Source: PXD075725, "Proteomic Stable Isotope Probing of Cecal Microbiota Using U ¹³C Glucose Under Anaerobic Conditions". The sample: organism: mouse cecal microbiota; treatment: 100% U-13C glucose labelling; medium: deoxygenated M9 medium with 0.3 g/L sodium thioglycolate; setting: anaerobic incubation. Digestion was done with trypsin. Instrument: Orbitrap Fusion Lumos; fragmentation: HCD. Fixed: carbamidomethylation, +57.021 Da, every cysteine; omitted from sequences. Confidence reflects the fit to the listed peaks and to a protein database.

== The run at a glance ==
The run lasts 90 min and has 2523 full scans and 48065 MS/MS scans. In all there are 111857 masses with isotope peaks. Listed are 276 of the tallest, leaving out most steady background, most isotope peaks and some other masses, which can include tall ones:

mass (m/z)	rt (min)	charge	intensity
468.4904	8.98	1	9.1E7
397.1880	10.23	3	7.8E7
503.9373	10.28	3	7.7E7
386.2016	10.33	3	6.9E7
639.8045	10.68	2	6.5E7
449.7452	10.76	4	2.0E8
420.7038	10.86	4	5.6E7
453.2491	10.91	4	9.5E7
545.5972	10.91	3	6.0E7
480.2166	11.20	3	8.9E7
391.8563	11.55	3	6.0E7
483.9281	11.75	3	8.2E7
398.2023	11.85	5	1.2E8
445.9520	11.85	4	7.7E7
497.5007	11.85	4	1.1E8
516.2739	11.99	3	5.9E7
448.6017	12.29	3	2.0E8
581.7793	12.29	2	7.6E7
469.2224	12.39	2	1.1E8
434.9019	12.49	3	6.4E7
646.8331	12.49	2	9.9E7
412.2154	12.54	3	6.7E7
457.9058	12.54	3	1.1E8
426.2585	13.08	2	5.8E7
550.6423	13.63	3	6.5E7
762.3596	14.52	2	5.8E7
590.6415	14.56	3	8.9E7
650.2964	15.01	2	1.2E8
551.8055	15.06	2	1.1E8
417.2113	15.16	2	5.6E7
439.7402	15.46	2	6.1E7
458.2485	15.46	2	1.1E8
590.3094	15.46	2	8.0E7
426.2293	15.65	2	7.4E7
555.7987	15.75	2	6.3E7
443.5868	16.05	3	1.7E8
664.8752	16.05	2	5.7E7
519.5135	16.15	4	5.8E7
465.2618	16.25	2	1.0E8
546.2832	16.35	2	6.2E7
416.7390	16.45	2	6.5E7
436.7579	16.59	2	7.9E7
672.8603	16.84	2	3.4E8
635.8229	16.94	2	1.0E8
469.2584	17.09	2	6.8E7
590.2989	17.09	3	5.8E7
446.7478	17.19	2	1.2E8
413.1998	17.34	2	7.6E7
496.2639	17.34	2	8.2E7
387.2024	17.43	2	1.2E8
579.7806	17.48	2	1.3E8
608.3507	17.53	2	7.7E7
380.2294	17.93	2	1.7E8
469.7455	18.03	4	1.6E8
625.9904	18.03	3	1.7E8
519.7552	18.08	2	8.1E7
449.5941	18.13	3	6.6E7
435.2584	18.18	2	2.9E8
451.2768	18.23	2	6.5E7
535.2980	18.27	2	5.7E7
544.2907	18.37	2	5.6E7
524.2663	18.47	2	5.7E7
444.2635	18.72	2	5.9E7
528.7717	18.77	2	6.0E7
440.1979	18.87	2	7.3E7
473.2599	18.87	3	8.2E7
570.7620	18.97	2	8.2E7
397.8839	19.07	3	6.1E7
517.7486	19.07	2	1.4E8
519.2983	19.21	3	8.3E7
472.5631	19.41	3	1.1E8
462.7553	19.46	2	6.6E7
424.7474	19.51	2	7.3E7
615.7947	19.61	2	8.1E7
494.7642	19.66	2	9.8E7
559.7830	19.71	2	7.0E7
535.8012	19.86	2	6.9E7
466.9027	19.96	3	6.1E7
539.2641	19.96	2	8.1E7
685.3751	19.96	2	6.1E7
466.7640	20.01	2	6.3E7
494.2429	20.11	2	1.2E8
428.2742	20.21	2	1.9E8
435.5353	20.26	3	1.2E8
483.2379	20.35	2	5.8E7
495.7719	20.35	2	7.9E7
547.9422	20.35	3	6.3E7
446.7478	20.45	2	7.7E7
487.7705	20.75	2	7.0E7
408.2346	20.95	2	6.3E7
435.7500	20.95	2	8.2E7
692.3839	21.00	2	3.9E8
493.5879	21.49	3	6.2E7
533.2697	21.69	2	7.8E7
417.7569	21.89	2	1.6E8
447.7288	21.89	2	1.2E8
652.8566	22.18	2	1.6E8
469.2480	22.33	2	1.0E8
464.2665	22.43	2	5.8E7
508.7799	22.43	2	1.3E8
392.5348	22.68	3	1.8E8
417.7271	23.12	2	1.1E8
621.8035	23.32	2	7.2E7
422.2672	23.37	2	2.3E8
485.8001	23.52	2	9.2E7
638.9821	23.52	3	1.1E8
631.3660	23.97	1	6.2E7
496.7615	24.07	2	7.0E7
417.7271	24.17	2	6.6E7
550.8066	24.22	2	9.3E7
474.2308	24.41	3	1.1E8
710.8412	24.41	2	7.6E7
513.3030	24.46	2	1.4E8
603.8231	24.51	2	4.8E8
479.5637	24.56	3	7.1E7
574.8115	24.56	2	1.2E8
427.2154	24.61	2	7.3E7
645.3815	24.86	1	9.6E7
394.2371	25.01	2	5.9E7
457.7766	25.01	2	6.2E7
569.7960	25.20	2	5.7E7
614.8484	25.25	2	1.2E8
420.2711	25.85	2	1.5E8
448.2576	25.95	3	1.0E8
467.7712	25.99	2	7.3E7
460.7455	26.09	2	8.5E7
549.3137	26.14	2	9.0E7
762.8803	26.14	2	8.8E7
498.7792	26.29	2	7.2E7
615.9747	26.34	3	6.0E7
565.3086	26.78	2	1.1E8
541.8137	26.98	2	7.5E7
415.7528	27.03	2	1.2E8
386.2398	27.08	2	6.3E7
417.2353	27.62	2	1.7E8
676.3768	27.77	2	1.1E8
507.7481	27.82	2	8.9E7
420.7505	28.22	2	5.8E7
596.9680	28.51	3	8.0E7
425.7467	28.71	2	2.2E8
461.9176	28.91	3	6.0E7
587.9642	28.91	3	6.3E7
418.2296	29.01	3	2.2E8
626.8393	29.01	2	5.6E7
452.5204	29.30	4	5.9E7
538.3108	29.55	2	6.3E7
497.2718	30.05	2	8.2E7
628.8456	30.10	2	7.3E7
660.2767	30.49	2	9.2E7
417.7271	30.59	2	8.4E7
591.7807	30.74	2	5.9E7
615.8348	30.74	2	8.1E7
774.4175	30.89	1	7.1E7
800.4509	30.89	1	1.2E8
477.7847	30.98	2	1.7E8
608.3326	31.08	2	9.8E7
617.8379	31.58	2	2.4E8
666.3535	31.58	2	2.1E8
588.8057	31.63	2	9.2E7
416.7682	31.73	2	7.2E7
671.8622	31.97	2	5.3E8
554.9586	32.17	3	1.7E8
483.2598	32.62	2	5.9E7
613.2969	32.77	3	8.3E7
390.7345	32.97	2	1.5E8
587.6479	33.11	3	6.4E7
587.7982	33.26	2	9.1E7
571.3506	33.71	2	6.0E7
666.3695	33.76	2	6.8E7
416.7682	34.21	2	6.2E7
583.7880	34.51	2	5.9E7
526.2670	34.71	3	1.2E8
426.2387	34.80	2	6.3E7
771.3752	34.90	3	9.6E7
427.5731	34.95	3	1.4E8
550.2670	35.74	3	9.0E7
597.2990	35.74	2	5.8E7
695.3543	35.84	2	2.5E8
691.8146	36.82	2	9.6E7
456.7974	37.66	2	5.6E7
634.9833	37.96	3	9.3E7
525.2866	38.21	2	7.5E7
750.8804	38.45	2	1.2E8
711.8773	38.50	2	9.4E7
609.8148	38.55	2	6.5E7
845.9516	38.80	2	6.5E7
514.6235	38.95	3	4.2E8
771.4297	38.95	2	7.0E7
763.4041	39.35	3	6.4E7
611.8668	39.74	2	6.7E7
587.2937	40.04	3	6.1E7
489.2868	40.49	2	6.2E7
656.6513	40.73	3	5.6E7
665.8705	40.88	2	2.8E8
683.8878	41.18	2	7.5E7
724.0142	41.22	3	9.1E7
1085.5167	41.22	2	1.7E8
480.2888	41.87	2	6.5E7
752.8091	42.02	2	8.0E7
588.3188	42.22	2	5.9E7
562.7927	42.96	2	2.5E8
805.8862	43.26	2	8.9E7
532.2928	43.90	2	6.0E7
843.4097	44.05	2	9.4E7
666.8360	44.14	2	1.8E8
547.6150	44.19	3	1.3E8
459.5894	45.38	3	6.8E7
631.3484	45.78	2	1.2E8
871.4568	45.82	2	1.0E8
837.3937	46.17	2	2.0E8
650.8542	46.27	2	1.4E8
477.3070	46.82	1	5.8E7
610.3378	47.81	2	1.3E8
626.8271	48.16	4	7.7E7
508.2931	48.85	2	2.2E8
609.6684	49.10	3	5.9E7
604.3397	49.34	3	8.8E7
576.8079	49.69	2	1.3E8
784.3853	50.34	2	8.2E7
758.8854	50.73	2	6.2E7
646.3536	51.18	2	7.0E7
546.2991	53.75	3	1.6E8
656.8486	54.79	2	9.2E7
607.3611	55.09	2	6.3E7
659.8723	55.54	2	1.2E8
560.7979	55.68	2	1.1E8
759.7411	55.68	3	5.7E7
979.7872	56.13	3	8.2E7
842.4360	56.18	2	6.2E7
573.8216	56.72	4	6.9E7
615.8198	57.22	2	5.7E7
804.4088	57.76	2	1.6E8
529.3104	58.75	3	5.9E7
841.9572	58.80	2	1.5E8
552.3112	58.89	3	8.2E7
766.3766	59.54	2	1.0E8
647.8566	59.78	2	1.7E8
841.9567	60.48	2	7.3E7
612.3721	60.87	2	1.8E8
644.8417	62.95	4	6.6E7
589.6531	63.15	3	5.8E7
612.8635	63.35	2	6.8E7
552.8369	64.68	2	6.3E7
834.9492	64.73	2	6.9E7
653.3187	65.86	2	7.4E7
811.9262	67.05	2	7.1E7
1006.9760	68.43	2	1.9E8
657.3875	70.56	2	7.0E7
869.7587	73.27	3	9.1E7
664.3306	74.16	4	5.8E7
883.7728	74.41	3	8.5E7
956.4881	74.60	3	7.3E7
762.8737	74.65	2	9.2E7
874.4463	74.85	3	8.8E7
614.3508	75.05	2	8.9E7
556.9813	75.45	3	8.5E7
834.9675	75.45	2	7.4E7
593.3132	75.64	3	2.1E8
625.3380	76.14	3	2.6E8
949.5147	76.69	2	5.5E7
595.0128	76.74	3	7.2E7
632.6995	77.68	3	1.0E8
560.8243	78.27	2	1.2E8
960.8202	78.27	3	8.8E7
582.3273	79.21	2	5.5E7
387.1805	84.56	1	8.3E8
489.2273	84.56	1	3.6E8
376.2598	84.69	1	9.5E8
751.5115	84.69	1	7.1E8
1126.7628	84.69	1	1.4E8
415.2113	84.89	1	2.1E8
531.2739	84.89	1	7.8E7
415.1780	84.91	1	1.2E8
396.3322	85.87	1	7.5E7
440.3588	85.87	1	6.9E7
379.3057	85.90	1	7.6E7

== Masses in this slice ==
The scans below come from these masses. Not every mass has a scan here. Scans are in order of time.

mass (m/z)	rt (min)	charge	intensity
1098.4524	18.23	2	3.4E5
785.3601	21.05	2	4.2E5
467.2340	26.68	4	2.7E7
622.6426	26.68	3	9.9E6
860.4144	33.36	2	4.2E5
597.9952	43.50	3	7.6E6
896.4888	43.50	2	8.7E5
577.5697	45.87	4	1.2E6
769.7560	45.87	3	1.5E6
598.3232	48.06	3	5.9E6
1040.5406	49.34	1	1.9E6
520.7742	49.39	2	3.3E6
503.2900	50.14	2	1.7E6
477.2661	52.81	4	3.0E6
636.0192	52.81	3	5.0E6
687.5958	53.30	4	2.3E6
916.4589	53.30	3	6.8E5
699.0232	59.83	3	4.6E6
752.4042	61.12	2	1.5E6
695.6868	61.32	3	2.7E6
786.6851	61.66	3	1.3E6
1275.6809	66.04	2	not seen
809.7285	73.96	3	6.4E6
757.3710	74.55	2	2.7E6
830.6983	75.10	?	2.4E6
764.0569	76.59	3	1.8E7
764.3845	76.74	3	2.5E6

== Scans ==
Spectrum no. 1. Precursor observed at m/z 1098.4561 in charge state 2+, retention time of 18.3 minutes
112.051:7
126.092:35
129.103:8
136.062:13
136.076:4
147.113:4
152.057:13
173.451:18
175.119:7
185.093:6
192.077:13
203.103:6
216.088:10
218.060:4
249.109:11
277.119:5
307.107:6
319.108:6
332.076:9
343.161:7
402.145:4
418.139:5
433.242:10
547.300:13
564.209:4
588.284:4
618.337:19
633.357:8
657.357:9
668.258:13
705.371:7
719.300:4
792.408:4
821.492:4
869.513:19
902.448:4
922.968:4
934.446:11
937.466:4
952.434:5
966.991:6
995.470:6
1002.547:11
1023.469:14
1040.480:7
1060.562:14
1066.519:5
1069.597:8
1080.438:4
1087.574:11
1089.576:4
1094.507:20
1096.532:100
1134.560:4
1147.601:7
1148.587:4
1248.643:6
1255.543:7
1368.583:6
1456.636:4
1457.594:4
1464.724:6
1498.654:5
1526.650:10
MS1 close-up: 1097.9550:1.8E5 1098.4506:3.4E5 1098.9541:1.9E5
Peptide call: RFSGVASSCAACNSACGTTTE via the M+2 peak (99%)
Assignments: 249.109: y2, 668.258: y6, 547.300: b5, 618.337: b6, 705.371: b7, 792.408: b8, 952.434: b9, 1023.469: b10, 1094.507: b11, 1368.583: b13, 1526.650: b15, 719.300: b14-H2O++, 995.470: a10, 1066.519: a11, 1498.654: a15, 319.108: SCA internal

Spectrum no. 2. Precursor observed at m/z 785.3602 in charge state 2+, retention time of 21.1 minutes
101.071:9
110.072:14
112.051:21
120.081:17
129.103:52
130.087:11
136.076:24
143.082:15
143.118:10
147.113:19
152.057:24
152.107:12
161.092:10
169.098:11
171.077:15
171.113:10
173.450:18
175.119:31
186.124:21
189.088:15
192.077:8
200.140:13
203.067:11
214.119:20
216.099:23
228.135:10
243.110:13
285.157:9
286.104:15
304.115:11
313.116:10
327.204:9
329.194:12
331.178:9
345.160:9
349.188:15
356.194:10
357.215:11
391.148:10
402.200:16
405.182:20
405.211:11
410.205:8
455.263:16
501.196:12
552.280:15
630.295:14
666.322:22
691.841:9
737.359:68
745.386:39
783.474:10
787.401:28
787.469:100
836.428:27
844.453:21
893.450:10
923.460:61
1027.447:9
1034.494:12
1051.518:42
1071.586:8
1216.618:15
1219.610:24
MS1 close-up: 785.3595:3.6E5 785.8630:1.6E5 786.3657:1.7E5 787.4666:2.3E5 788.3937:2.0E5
Peptide call: STDSQQSVANFTER (99%)
Assignments: 175.119: y1, 405.211: y3, 552.280: y4, 666.322: y5, 737.359: y6, 836.428: y7, 923.460: y8, 1051.518: y9, 189.088: b2, 304.115: b3, 391.148: b4, 410.205: y7-NH3++, 1034.494: y9-NH3, 171.077: b2-H2O, 286.104: b3-H2O, 501.196: b5-H2O, 161.092: a2, 285.157: VAN internal, 101.071: imm Q, 120.081: imm F

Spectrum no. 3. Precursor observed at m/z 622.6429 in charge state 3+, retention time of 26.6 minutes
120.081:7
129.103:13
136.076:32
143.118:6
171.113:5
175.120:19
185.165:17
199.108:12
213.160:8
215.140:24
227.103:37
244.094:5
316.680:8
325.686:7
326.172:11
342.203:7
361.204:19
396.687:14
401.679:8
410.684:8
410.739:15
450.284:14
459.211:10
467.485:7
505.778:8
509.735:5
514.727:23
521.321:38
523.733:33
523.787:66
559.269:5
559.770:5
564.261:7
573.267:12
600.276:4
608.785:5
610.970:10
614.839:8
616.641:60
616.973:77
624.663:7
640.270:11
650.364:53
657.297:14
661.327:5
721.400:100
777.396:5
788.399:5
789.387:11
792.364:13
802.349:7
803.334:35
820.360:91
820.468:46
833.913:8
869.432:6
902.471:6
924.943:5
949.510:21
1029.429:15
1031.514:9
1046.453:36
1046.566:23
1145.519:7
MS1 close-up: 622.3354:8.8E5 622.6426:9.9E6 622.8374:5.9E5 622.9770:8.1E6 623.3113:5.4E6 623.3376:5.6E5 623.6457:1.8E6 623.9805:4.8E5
Peptide call: QADREGYPEVAEAFKR (99%)
Assignments: 175.120: y1, 450.284: y3, 521.321: y4, 650.364: y5, 325.686: y5++, 721.400: y6, 361.204: y6++, 820.468: y7, 410.739: y7++, 949.510: y8, 1046.566: y9, 523.787: y9++, 833.913: y14++, 869.432: y15++, 600.276: b5, 657.297: b6, 820.360: b7, 410.684: b7++, 459.211: b8++, 1046.453: b9, 523.733: b9++, 1145.519: b10, 573.267: b10++, 608.785: b11++, 316.680: y5-H2O++, 640.270: b6-NH3, 802.349: b7-H2O, 803.334: b7-NH3, 401.679: b7-H2O++, 1029.429: b9-NH3, 514.727: b9-H2O++, 564.261: b10-H2O++, 792.364: a7, 616.641: p-H2O+++, 616.973: p-NH3+++, 143.118: VA-CO internal, 171.113: VA internal, 199.108: PE-CO internal, 227.103: PE internal, 326.172: PEV internal, 120.081: imm F, 136.076: imm Y
Likely interfering peptide: LVEIQDNSIGR (2+, m/z 622.34): 213.160: b2, 342.203: b3, 661.327: y6, 789.387: y7, 902.471: y8, 1031.514: y9

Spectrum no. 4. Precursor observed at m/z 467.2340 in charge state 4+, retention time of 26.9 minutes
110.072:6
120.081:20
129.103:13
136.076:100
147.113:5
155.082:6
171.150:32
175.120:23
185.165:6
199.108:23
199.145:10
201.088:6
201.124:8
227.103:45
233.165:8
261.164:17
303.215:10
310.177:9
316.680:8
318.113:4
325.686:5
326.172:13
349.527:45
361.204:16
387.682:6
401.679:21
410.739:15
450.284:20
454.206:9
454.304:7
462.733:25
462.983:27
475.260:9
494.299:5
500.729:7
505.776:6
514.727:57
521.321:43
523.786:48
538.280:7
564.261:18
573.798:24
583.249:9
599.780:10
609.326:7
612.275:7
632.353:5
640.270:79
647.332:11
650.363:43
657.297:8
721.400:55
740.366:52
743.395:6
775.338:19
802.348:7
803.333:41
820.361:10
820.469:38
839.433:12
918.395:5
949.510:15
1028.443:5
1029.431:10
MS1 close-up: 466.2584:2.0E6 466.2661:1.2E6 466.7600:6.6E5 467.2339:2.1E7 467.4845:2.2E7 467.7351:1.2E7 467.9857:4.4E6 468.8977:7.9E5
Same neutral mass as scan 3, at another charge and at about the same time. Shared peaks include that scan's y5, y5++, y6, y6++, y7, y7++, y8 and y9++.
Peptide call: QADREGYPEVAEAFKR (99%)
Assignments: 175.120: y1, 303.215: y2, 450.284: y3, 521.321: y4, 261.164: y4++, 650.363: y5, 325.686: y5++, 721.400: y6, 361.204: y6++, 820.469: y7, 410.739: y7++, 949.510: y8, 475.260: y8++, 523.786: y9++, 349.527: y9+++, 657.297: b6, 820.361: b7, 632.353: y5-H2O, 316.680: y5-H2O++, 454.206: b4-NH3, 583.249: b5-NH3, 640.270: b6-NH3, 802.348: b7-H2O, 803.333: b7-NH3, 401.679: b7-H2O++, 1028.443: b9-H2O, 1029.431: b9-NH3, 514.727: b9-H2O++, 564.261: b10-H2O++, 599.780: b11-H2O++, 462.733: p-H2O++++, 462.983: p-NH3++++, 199.108: PE-CO internal, 201.088: AE internal, 227.103: PE internal, 326.172: PEV internal, 120.081: imm F, 136.076: imm Y

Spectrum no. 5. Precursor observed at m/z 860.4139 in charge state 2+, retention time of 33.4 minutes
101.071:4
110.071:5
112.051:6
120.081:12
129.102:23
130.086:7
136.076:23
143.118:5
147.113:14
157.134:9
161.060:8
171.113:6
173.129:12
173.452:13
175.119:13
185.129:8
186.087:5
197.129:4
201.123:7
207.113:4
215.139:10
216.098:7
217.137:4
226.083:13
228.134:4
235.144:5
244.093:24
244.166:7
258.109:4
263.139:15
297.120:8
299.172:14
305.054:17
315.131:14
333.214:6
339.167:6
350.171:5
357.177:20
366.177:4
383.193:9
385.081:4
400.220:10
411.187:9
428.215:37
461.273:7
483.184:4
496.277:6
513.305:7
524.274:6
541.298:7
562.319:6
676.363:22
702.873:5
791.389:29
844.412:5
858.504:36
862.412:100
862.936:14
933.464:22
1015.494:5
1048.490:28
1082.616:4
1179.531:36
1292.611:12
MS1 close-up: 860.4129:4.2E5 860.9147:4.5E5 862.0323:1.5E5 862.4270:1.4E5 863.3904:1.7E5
Peptide call: LANEIMDAAN(deam)NTGASVK (95%)
Assignments: 147.113: y1, 333.214: y3, 461.273: y5, 562.319: y6, 676.363: y7, 791.389: y8, 933.464: y10, 1048.490: y11, 1179.531: y12, 1292.611: y13, 185.129: b2, 299.172: b3, 428.215: b4, 541.298: b5, 129.102: y1-H2O, 130.086: y1-NH3, 844.412: y9-H2O, 411.187: b4-NH3, 524.274: b5-NH3, 157.134: a2, 400.220: a4, 513.305: a5, 186.087: AN internal, 216.098: NT internal, 226.083: NE-H2O internal, 244.093: NE internal, 258.109: DAA internal, 297.120: ANE-H2O internal, 315.131: ANE internal, 339.167: NEI-H2O internal, 357.177: NEI internal

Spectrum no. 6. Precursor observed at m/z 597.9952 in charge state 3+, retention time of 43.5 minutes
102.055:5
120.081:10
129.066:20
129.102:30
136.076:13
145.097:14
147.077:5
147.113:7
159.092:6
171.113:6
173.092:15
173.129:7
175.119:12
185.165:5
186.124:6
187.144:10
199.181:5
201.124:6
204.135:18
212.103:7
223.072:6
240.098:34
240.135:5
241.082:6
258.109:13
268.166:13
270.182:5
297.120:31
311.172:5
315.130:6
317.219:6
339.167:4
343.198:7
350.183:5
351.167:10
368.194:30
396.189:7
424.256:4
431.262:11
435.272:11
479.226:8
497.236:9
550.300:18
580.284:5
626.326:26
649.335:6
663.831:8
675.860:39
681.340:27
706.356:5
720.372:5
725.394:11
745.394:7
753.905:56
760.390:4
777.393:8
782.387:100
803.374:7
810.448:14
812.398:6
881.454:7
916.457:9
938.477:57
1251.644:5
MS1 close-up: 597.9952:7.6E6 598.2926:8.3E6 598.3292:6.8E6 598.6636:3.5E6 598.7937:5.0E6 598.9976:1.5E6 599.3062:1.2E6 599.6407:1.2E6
Peptide call: ATIGVVGNGDHNLINLGK (50%) or ATIGVVGNGEHNLVNIGK (35%) or ATIGVVGNGDHNLINIGK (15%)
Assignments for the first candidate: 147.113: y1, 204.135: y2, 317.219: y3, 431.262: y4, 1251.644: y12, 626.326: y12++, 675.860: y13++, 725.394: y14++, 753.905: y15++, 810.448: y16++, 173.092: b2, 343.198: b4, 129.102: y1-H2O, 186.124: y2-H2O, 745.394: y15-NH3++, 268.166: b3-H2O, 424.256: b5-H2O, 145.097: a2, 270.182: IGV internal
Likely interfering peptide: VREETGMLVATEVAMR (3+, m/z 597.97): 175.119: y1, 706.356: y6, 777.393: y7, 803.374: b7, 916.457: b8

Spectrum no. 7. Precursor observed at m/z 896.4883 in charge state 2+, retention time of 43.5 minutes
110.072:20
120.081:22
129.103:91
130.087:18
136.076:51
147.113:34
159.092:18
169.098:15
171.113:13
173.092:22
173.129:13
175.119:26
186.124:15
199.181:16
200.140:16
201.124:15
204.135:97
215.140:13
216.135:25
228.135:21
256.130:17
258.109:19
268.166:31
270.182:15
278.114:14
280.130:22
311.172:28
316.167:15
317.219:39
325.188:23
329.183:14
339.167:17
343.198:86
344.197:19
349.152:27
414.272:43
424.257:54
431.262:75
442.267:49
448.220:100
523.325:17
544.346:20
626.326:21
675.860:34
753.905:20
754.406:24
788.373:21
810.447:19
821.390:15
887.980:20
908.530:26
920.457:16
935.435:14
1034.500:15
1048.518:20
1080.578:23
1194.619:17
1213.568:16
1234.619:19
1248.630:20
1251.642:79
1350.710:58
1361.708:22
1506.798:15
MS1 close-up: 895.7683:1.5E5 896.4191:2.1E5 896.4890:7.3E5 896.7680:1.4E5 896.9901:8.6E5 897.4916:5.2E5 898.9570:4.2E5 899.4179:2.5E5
Peptide call: ATIGVVGNGDHNLINLGK (75%) or ATIGVVGNGDHNLINIGK (20%)
These differ only by I and L, which have the same mass.
Assignments for the first candidate: 147.113: y1, 204.135: y2, 317.219: y3, 431.262: y4, 544.346: y5, 908.530: y8, 1080.578: y10, 1194.619: y11, 1251.642: y12, 626.326: y12++, 1350.710: y13, 675.860: y13++, 1506.798: y15, 753.905: y15++, 810.447: y16++, 173.092: b2, 343.198: b4, 442.267: b5, 1248.630: b13, 1361.708: b14, 129.103: y1-H2O, 130.087: y1-NH3, 186.124: y2-H2O, 1234.619: y12-NH3, 268.166: b3-H2O, 325.188: b4-H2O, 424.257: b5-H2O, 523.325: b6-H2O, 414.272: a5, 887.980: p-NH3++, 171.113: IG internal, 200.140: NL-CO internal, 215.140: TI internal, 228.135: NL internal, 270.182: IGV internal, 110.072: imm H, 754.406: y15++ 13C

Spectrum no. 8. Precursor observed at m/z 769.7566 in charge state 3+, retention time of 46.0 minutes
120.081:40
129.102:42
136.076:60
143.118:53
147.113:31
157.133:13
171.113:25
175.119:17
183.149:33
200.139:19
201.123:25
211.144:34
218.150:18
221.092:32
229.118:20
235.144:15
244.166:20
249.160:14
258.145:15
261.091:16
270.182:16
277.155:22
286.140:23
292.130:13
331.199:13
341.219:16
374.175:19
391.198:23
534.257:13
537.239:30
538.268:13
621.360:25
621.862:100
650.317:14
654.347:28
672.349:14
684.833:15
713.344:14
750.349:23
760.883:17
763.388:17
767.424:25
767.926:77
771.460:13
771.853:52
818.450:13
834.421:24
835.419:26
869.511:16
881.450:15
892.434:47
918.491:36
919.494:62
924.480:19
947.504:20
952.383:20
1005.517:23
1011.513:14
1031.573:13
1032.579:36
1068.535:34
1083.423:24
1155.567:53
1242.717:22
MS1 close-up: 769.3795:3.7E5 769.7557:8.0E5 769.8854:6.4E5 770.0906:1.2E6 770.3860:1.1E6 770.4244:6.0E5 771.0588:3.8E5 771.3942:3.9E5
Peptide call: GIDIKDKVVAISGSGNVATYTAK (90%)
Assignments: 147.113: y1, 218.150: y2, 654.347: y6, 924.480: y9, 1011.513: y10, 1068.535: y11, 1155.567: y12, 171.113: b2, 286.140: b3, 869.511: b8, 129.102: y1-H2O, 200.139: y2-H2O, 201.123: y2-NH3, 143.118: a2, 258.145: a3, 270.182: VVA internal, 136.076: imm Y
Likely interfering peptide: IGSFELGYGFHSPK (2+, m/z 769.88): 244.166: y2, 331.199: y3, 534.257: b5, 672.349: y6, 892.434: y8, 1005.517: y9

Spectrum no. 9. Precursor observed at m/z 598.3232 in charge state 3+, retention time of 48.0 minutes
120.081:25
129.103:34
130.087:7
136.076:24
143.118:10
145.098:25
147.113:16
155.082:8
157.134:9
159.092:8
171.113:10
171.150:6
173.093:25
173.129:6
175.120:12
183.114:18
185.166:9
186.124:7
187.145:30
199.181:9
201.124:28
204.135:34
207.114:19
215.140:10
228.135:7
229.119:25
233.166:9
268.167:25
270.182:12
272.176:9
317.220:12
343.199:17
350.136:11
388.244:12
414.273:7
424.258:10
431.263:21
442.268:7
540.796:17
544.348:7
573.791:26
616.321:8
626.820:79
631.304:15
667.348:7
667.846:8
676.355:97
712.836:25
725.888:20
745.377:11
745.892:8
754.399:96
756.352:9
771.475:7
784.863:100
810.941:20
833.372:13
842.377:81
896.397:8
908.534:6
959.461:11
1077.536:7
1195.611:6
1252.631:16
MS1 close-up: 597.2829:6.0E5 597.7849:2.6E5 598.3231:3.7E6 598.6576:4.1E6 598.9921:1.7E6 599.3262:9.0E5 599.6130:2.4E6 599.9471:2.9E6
Peptide call: ATIGVVGN(deam)GDHNLINLGK (50%) or ATIGVVGN(deam)GDHNLINIGK (50%)
These differ only by I and L, which have the same mass.
Assignments for the first candidate: 147.113: y1, 204.135: y2, 317.220: y3, 431.263: y4, 544.348: y5, 771.475: y7, 908.534: y8, 540.796: y10++, 1195.611: y11, 1252.631: y12, 626.820: y12++, 676.355: y13++, 725.888: y14++, 754.399: y15++, 810.941: y16++, 173.093: b2, 343.199: b4, 442.268: b5, 129.103: y1-H2O, 130.087: y1-NH3, 186.124: y2-H2O, 667.348: y13-H2O++, 667.846: y13-NH3++, 745.892: y15-NH3++, 155.082: b2-H2O, 268.167: b3-H2O, 424.258: b5-H2O, 145.098: a2, 414.273: a5, 143.118: IG-CO internal, 171.113: IG internal, 187.145: TI-CO internal, 215.140: TI internal, 228.135: NL internal, 270.182: IGV internal

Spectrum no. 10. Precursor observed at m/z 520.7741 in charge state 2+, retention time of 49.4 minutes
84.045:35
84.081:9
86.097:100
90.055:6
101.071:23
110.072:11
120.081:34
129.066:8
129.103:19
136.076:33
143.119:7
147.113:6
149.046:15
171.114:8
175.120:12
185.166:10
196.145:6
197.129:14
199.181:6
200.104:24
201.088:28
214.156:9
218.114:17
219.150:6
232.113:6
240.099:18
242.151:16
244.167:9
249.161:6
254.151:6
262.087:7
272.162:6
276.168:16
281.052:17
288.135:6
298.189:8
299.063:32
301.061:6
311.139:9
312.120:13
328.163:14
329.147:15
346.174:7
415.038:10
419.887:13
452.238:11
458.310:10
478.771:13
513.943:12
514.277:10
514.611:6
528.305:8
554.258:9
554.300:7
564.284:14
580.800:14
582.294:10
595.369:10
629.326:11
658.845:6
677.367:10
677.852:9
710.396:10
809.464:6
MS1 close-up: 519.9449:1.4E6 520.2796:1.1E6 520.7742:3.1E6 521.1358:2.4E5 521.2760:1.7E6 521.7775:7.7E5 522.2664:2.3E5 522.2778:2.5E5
Peptide call: LGTFYIQQA (99%)
Assignments: 90.055: y1, 218.114: y2, 346.174: y3, 171.114: b2, 272.162: b3, 582.294: b5, 200.104: y2-H2O, 201.088: y2-NH3, 328.163: y3-H2O, 329.147: y3-NH3, 254.151: b3-H2O, 564.284: b5-H2O, 677.367: b6-H2O, 143.119: a2, 244.167: a3, 554.300: a5, 84.045: imm Q-NH3, 86.097: imm L/I, 101.071: imm Q, 120.081: imm F, 136.076: imm Y

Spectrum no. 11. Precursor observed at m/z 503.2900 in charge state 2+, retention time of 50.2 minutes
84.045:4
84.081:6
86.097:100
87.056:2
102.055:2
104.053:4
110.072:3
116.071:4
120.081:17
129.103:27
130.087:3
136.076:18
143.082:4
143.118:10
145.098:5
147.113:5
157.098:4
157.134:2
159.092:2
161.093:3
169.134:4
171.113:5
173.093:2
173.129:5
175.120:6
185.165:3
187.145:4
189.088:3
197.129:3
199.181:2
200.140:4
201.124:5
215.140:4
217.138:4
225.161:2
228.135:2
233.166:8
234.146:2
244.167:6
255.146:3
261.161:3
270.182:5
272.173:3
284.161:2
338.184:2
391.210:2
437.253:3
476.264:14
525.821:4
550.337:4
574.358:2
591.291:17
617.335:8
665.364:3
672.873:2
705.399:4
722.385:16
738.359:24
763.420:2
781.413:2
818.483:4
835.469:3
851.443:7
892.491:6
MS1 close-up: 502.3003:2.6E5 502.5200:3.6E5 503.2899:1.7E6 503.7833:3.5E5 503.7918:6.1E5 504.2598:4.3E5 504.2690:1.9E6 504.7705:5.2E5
Peptide call: LGIGDIVYR (99%)
Assignments: 175.120: y1, 338.184: y2, 437.253: y3, 550.337: y4, 665.364: y5, 722.385: y6, 835.469: y7, 892.491: y8, 171.113: b2, 143.118: a2, 228.135: GIG internal, 86.097: imm L/I, 136.076: imm Y
Likely interfering peptide: GVIFDGFPR (2+, m/z 504.27): 157.098: b2, 270.182: b3, 272.173: y2, 476.264: y4, 591.291: y5, 738.359: y6, 851.443: y7

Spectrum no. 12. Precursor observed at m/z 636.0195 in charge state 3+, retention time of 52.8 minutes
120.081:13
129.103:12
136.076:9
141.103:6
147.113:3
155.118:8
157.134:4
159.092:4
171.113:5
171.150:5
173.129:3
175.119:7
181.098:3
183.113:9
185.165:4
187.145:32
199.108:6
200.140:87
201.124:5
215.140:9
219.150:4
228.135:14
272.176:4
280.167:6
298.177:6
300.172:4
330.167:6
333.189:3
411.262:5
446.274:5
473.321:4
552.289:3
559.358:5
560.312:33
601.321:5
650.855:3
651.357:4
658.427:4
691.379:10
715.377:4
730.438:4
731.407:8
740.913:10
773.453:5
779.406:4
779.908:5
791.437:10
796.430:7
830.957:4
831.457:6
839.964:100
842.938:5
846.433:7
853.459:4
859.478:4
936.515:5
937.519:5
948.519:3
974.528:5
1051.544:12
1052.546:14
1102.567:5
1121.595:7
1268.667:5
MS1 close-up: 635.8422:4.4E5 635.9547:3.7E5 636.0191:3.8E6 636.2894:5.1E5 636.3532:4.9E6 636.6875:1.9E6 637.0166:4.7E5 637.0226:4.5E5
Peptide call: NIPTVLFFKDGELKER (99%)
Assignments: 175.119: y1, 731.407: y6, 846.433: y7, 974.528: y8, 1121.595: y9, 1268.667: y10, 691.379: y11++, 740.913: y12++, 791.437: y13++, 839.964: y14++, 560.312: y14+++, 228.135: b2, 830.957: y14-H2O++, 831.457: y14-NH3++, 200.140: a2, 171.113: PT-CO internal, 173.129: TV-CO internal, 181.098: PT-H2O internal, 183.113: TV-H2O internal, 199.108: PT internal, 201.124: TV internal, 280.167: PTV-H2O internal, 298.177: PTV internal, 411.262: IPTV internal, 120.081: imm F

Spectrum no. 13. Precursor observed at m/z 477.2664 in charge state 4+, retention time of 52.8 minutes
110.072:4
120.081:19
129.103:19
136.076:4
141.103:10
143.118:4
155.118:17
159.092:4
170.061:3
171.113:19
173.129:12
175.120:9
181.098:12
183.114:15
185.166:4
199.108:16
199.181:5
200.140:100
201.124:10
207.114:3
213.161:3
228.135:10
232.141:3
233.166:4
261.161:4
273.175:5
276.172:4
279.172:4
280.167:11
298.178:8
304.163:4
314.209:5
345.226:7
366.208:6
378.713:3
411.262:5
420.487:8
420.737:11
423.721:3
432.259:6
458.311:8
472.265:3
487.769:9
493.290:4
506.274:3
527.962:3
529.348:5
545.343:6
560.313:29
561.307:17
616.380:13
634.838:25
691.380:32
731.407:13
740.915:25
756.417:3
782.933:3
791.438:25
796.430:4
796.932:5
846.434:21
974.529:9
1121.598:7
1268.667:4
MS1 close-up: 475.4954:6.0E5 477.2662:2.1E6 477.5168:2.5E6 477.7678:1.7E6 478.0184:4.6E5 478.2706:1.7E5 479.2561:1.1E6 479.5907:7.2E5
The same neutral mass as scan 12, in a different charge state and at about the same time. The peaks in common include scan 12's y7, y8, y9, y10, y11++, y12++, y13++ and y14+++.
Peptide call: NIPTVLFFKDGELKER (99%)
Assignments: 175.120: y1, 304.163: y2, 432.259: y3, 545.343: y4, 273.175: y4++, 731.407: y6, 366.208: y6++, 846.434: y7, 423.721: y7++, 974.529: y8, 487.769: y8++, 1121.598: y9, 561.307: y9++, 1268.667: y10, 634.838: y10++, 691.380: y11++, 740.915: y12++, 791.438: y13++, 527.962: y13+++, 560.313: y14+++, 420.487: y14++++, 228.135: b2, 782.933: y13-NH3++, 200.140: a2, 171.113: PT-CO internal, 173.129: TV-CO internal, 181.098: PT-H2O internal, 183.114: TV-H2O internal, 185.166: VL-CO internal, 199.108: PT internal, 201.124: TV internal, 213.161: VL internal, 233.166: LF-CO internal, 261.161: LF internal, 276.172: FK internal, 280.167: PTV-H2O internal, 298.178: PTV internal, 314.209: TVL internal, 411.262: IPTV internal, 120.081: imm F, 420.737: y14++++ 13C

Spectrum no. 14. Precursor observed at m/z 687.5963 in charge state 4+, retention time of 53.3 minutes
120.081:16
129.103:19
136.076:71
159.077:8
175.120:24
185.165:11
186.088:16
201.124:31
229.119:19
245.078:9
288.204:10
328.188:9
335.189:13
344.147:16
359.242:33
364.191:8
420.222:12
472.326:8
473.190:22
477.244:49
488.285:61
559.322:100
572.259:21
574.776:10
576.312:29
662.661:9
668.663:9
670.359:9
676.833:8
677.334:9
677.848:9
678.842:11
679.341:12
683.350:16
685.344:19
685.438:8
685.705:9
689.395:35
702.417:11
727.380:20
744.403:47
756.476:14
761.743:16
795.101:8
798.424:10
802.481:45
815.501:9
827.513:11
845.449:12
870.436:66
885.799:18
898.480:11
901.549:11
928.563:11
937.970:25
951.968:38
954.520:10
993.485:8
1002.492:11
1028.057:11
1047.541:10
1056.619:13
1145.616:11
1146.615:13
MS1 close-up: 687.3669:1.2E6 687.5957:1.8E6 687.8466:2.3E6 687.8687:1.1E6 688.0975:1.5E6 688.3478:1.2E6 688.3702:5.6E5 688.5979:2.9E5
Peptide call: LDVAEKYDIVAHVDGGGYTGQAEALR (99%)
Assignments: 175.120: y1, 288.204: y2, 359.242: y3, 488.285: y4, 559.322: y5, 744.403: y7, 845.449: y8, 229.119: b2, 328.188: b3, 1047.541: b9, 1146.615: b10, 870.436: b17++, 951.968: b18++, 1002.492: b19++, 668.663: b19+++, 670.359: y6-NH3, 335.189: y6-H2O++, 364.191: y7-NH3++, 993.485: b19-H2O++, 201.124: a2, 159.077: TG internal, 186.088: GQ internal, 136.076: imm Y
Likely interfering peptide: DIDEVILVGGSTR (2+, m/z 687.37): 344.147: b3, 420.222: y4, 473.190: b4, 477.244: y5, 572.259: b5, 576.312: y6, 685.344: b6, 689.395: y7, 798.424: b7, 802.481: y8, 901.549: y9, 954.520: b9, 1145.616: y11

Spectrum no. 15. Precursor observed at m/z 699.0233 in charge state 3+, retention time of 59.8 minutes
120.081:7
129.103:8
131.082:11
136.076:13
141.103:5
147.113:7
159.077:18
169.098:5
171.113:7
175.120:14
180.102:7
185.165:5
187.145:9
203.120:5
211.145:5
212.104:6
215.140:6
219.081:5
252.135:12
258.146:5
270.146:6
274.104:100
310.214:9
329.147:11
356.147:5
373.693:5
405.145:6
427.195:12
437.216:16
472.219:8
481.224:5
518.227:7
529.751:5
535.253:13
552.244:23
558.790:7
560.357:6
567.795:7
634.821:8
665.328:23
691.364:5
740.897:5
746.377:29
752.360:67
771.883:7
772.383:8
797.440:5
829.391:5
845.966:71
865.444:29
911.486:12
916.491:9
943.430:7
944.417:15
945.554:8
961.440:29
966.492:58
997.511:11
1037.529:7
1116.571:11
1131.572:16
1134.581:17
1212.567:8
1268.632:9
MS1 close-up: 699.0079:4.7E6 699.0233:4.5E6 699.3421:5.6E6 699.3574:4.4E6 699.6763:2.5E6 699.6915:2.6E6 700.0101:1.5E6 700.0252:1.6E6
Peptide call: not identified

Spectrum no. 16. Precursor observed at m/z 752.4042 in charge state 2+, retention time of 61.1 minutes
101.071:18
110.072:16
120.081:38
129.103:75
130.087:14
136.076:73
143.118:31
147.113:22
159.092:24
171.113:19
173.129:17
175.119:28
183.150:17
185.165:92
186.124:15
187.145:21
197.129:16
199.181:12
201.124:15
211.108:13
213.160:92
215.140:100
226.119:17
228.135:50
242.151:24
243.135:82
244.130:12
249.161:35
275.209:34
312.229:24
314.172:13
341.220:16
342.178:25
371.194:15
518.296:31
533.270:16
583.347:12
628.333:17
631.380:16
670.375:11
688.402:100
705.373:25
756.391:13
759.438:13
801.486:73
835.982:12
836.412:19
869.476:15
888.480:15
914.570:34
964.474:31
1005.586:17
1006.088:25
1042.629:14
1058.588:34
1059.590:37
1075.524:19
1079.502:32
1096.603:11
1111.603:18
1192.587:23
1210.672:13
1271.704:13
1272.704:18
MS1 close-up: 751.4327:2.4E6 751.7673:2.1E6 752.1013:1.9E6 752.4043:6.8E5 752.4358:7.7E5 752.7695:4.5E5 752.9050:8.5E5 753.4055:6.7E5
Peptide call: VLVLDGAMGTMIQR (99%)
Assignments: 175.119: y1, 705.373: y6, 836.412: y7, 964.474: y9, 1079.502: y10, 1192.587: y11, 213.160: b2, 312.229: b3, 185.165: a2, 101.071: imm Q
Likely interfering peptide: IEAGLVKVGDEVQILGLGADKK (3+, m/z 751.43): 147.113: y1, 243.135: b2, 275.209: y2, 314.172: b3, 371.194: b4, 518.296: y5, 583.347: b6, 631.380: y6, 688.402: y7, 801.486: y8, 914.570: y9, 1042.629: y10, 1111.603: b11, 1210.672: b12

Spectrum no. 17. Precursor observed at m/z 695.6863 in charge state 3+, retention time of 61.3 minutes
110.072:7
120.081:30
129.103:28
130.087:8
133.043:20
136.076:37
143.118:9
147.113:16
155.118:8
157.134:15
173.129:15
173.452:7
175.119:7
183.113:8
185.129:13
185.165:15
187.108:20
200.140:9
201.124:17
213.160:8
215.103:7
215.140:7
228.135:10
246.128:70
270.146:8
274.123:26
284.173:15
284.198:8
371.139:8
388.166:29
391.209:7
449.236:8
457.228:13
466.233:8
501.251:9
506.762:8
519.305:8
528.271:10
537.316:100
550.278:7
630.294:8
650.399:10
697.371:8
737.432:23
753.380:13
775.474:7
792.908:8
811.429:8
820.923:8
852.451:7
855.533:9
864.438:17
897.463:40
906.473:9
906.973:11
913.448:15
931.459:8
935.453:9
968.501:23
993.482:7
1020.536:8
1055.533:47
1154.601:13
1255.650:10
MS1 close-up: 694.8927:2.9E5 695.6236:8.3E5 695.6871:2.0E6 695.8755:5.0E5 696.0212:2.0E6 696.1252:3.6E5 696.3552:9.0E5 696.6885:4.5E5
Peptide call: CLNIESLTVSACSIPGVHK (99%)
Assignments: 147.113: y1, 284.173: y2, 537.316: y5, 650.399: y6, 737.432: y7, 897.463: y8, 449.236: y8++, 968.501: y9, 1055.533: y10, 528.271: y10++, 1154.601: y11, 1255.650: y12, 792.908: y15++, 906.473: y17++, 274.123: b2, 388.166: b3, 501.251: b4, 630.294: b5, 931.459: b8, 129.103: y1-H2O, 130.087: y1-NH3, 371.139: b3-NH3, 913.448: b8-H2O, 133.043: a1, 246.128: a2, 173.129: SL-CO internal, 183.113: SL-H2O internal, 187.108: VS internal, 200.140: LN-CO internal, 201.124: SL internal, 215.140: LT internal, 228.135: LN internal, 391.209: PGVH internal, 110.072: imm H, 906.973: y17++ 13C

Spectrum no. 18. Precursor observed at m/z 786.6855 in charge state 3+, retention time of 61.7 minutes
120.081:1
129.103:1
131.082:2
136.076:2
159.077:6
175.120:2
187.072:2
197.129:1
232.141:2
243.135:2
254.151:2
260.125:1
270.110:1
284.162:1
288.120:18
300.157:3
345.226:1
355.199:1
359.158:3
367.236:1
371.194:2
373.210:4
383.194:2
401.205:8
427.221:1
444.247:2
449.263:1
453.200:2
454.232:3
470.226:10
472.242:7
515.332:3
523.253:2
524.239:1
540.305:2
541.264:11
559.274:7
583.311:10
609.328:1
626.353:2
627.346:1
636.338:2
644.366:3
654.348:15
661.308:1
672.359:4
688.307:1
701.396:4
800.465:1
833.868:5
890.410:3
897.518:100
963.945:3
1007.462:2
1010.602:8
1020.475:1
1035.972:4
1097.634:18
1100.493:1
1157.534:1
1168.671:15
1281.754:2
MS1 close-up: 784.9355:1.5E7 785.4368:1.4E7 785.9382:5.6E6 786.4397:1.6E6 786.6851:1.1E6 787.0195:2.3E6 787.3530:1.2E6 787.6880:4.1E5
Peptide call: TGEGSFIYQSMHNACLNLCR (99%)
Assignments: 175.120: y1, 1020.475: y8, 1157.534: y9, 688.307: y11++, 833.868: y13++, 890.410: y14++, 963.945: y15++, 1007.462: y16++, 1035.972: y17++, 1100.493: y18++, 159.077: b2, 288.120: b3, 270.110: b3-H2O, 131.082: a2, 260.125: a3, 120.081: imm F, 136.076: imm Y

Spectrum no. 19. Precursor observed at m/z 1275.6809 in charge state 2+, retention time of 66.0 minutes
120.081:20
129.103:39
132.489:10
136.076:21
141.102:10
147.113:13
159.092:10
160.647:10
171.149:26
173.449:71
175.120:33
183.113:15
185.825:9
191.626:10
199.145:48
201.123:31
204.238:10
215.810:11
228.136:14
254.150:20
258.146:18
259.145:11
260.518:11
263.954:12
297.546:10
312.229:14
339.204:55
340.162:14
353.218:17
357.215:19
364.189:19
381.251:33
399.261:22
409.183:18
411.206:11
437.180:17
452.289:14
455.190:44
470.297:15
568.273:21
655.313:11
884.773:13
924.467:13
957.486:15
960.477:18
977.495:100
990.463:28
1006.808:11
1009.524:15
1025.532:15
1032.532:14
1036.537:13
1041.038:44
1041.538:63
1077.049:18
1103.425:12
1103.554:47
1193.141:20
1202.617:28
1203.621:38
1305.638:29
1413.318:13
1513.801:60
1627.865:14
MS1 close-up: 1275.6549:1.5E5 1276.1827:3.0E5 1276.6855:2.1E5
Peptide call: VVISAPAGNDLPTIVFNTNHETLK (90%)
Assignments: 147.113: y1, 1103.554: y9, 1202.617: y10, 1513.801: y13, 1041.038: y19++, 199.145: b2, 312.229: b3, 399.261: b4, 470.297: b5, 129.103: y1-H2O, 1032.532: y19-NH3++, 381.251: b4-H2O, 452.289: b5-H2O, 171.149: a2, 340.162: PAGN internal, 455.190: PAGND internal, 568.273: PAGNDL internal, 120.081: imm F, 1041.538: y19++ 13C, 1203.621: y10 13C

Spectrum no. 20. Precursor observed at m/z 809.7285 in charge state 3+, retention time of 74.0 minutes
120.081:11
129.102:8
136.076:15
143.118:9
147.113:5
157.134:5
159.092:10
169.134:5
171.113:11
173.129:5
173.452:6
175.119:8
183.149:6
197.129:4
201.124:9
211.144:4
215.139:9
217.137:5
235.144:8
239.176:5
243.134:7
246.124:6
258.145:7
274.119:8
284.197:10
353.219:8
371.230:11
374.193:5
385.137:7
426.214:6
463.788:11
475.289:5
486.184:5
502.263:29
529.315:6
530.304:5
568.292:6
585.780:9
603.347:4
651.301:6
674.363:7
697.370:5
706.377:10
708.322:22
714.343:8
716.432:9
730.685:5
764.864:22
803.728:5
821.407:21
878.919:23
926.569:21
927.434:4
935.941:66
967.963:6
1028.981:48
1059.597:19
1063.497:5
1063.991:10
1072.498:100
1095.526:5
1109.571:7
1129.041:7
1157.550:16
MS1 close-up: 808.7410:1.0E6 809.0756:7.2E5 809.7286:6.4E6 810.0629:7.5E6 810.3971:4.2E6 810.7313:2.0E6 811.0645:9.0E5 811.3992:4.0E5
Peptide call: LGISWNDLINMGRENPDTPER (99%)
Assignments: 175.119: y1, 502.263: y4, 714.343: y6, 585.780: y10++, 651.301: y11++, 708.322: y12++, 764.864: y13++, 821.407: y14++, 878.919: y15++, 935.941: y16++, 1028.981: y17++, 1072.498: y18++, 1129.041: y19++, 1157.550: y20++, 171.113: b2, 284.197: b3, 371.230: b4, 1095.526: y9-H2O, 927.434: y16-NH3++, 1063.497: y18-H2O++, 1063.991: y18-NH3++, 353.219: b4-H2O, 1109.571: b10-NH3, 143.118: a2, 803.728: p-H2O+++, 173.129: IS-CO internal, 201.124: IS internal, 246.124: SW-CO internal, 258.145: GIS internal, 274.119: SW internal, 159.092: imm W

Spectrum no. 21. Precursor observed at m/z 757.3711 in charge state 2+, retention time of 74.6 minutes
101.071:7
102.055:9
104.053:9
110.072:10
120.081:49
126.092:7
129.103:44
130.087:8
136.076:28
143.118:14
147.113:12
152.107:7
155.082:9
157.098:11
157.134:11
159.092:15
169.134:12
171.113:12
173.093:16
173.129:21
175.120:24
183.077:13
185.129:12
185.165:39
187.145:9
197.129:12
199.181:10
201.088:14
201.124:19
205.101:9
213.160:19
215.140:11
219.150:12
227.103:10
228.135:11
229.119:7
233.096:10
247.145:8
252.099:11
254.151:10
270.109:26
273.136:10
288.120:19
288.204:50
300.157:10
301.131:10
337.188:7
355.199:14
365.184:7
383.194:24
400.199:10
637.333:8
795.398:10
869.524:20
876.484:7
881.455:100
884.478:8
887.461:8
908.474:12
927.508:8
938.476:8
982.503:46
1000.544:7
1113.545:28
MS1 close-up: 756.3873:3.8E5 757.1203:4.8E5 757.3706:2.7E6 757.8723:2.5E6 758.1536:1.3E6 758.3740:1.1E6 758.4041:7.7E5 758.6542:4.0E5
Peptide call: EASLMTPFFSDIR (99%)
Assignments: 175.120: y1, 288.204: y2, 637.333: y5, 881.455: y7, 982.503: y8, 1113.545: y9, 201.088: b2, 288.120: b3, 183.077: b2-H2O, 270.109: b3-H2O, 383.194: b4-H2O, 102.055: a1, 173.093: a2, 173.129: SL-CO internal, 201.124: SL internal, 205.101: MT-CO internal, 229.119: DI internal, 233.096: MT internal, 104.053: imm M, 120.081: imm F

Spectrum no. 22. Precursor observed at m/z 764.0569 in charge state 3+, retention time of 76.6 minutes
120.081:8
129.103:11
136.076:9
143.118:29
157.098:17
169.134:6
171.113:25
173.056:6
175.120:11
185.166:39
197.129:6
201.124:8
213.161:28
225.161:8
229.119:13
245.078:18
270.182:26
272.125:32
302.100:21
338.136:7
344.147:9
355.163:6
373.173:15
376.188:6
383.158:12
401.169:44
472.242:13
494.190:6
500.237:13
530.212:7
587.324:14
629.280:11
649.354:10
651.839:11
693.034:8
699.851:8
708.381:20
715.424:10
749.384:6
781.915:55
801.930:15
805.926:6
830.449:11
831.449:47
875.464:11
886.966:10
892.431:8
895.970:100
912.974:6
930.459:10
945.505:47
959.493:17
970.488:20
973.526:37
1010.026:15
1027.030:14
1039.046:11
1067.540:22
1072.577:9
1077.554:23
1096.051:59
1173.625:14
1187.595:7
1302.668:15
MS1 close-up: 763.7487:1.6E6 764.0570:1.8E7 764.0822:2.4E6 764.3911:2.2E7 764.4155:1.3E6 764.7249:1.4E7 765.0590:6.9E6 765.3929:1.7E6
Peptide call: VGDEVEVFIETLEDKNGQLR (99%)
Assignments: 175.120: y1, 587.324: y5, 715.424: y6, 830.449: y7, 959.493: y8, 1072.577: y9, 1173.625: y10, 1302.668: y11, 651.839: y11++, 708.381: y12++, 781.915: y13++, 831.449: y14++, 895.970: y15++, 945.505: y16++, 1010.026: y17++, 1067.540: y18++, 1096.051: y19++, 157.098: b2, 272.125: b3, 401.169: b4, 500.237: b5, 629.280: b6, 886.966: y15-H2O++, 383.158: b4-H2O, 970.488: b9-H2O, 129.103: a2, 373.173: a4, 472.242: a5, 173.056: GD internal, 201.124: EV-CO internal, 229.119: EV internal, 245.078: DE internal, 302.100: GDE internal, 344.147: DEV internal, 376.188: EVF internal, 120.081: imm F

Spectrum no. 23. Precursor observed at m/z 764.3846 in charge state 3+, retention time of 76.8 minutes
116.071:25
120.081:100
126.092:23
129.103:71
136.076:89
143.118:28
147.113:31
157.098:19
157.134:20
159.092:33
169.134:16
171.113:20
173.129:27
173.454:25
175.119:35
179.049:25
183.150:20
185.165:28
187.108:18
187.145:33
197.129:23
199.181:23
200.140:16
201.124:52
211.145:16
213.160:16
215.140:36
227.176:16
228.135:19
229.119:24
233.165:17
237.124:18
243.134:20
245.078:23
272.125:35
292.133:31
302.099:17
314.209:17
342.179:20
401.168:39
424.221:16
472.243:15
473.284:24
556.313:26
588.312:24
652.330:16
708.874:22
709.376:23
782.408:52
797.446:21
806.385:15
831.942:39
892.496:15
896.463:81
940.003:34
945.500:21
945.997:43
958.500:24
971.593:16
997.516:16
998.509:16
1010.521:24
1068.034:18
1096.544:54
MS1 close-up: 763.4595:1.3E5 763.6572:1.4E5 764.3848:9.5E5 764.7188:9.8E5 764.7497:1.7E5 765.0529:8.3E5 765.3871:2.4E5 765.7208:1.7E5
Relative to scan 22, the neutral mass is about 0.98 Da heavier. Recurring here: scan 22's b2, b3, b4 and y1. Shifted by that mass, divided by the ion's charge: that scan's y5 to 588.312, y11++ to 652.330, y12++ to 708.874, y13++ to 782.408, y14++ to 831.942.
Peptide call: VGDEVEVFIETLEDKN(deam)GQLR (98%)
Assignments: 175.119: y1, 473.284: y4, 588.312: y5, 652.330: y11++, 708.874: y12++, 782.408: y13++, 831.942: y14++, 896.463: y15++, 945.997: y16++, 1010.521: y17++, 1068.034: y18++, 1096.544: y19++, 157.098: b2, 272.125: b3, 401.168: b4, 129.103: a2, 302.099: GDE internal, 120.081: imm F, 709.376: y12++ 13C

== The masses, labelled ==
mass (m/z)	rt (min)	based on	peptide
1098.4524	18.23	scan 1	RFSGVASSCAACNSACGTTTE via the M+2 peak
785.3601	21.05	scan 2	STDSQQSVANFTER
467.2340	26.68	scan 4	QADREGYPEVAEAFKR
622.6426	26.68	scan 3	QADREGYPEVAEAFKR
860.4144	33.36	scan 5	LANEIMDAAN(deam)NTGASVK
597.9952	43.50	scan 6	ATIGVVGNGDHNLINLGK (only a guess)
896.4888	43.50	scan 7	ATIGVVGNGDHNLINLGK (I or L uncertain)
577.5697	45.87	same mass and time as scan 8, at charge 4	GIDIKDKVVAISGSGNVATYTAK
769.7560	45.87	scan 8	GIDIKDKVVAISGSGNVATYTAK
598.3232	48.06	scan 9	ATIGVVGN(deam)GDHNLINLGK (I or L uncertain)
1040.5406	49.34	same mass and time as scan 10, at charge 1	LGTFYIQQA
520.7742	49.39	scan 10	LGTFYIQQA
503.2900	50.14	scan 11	LGIGDIVYR
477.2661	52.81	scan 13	NIPTVLFFKDGELKER
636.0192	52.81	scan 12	NIPTVLFFKDGELKER
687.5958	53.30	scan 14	LDVAEKYDIVAHVDGGGYTGQAEALR
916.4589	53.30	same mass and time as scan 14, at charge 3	LDVAEKYDIVAHVDGGGYTGQAEALR
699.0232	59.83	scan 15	unassigned
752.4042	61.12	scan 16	VLVLDGAMGTMIQR
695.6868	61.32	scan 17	CLNIESLTVSACSIPGVHK
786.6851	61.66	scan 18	TGEGSFIYQSMHNACLNLCR
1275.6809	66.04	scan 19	VVISAPAGNDLPTIVFNTNHETLK
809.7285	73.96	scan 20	LGISWNDLINMGRENPDTPER
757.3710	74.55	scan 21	EASLMTPFFSDIR
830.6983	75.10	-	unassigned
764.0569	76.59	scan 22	VGDEVEVFIETLEDKNGQLR
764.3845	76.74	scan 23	VGDEVEVFIETLEDKN(deam)GQLR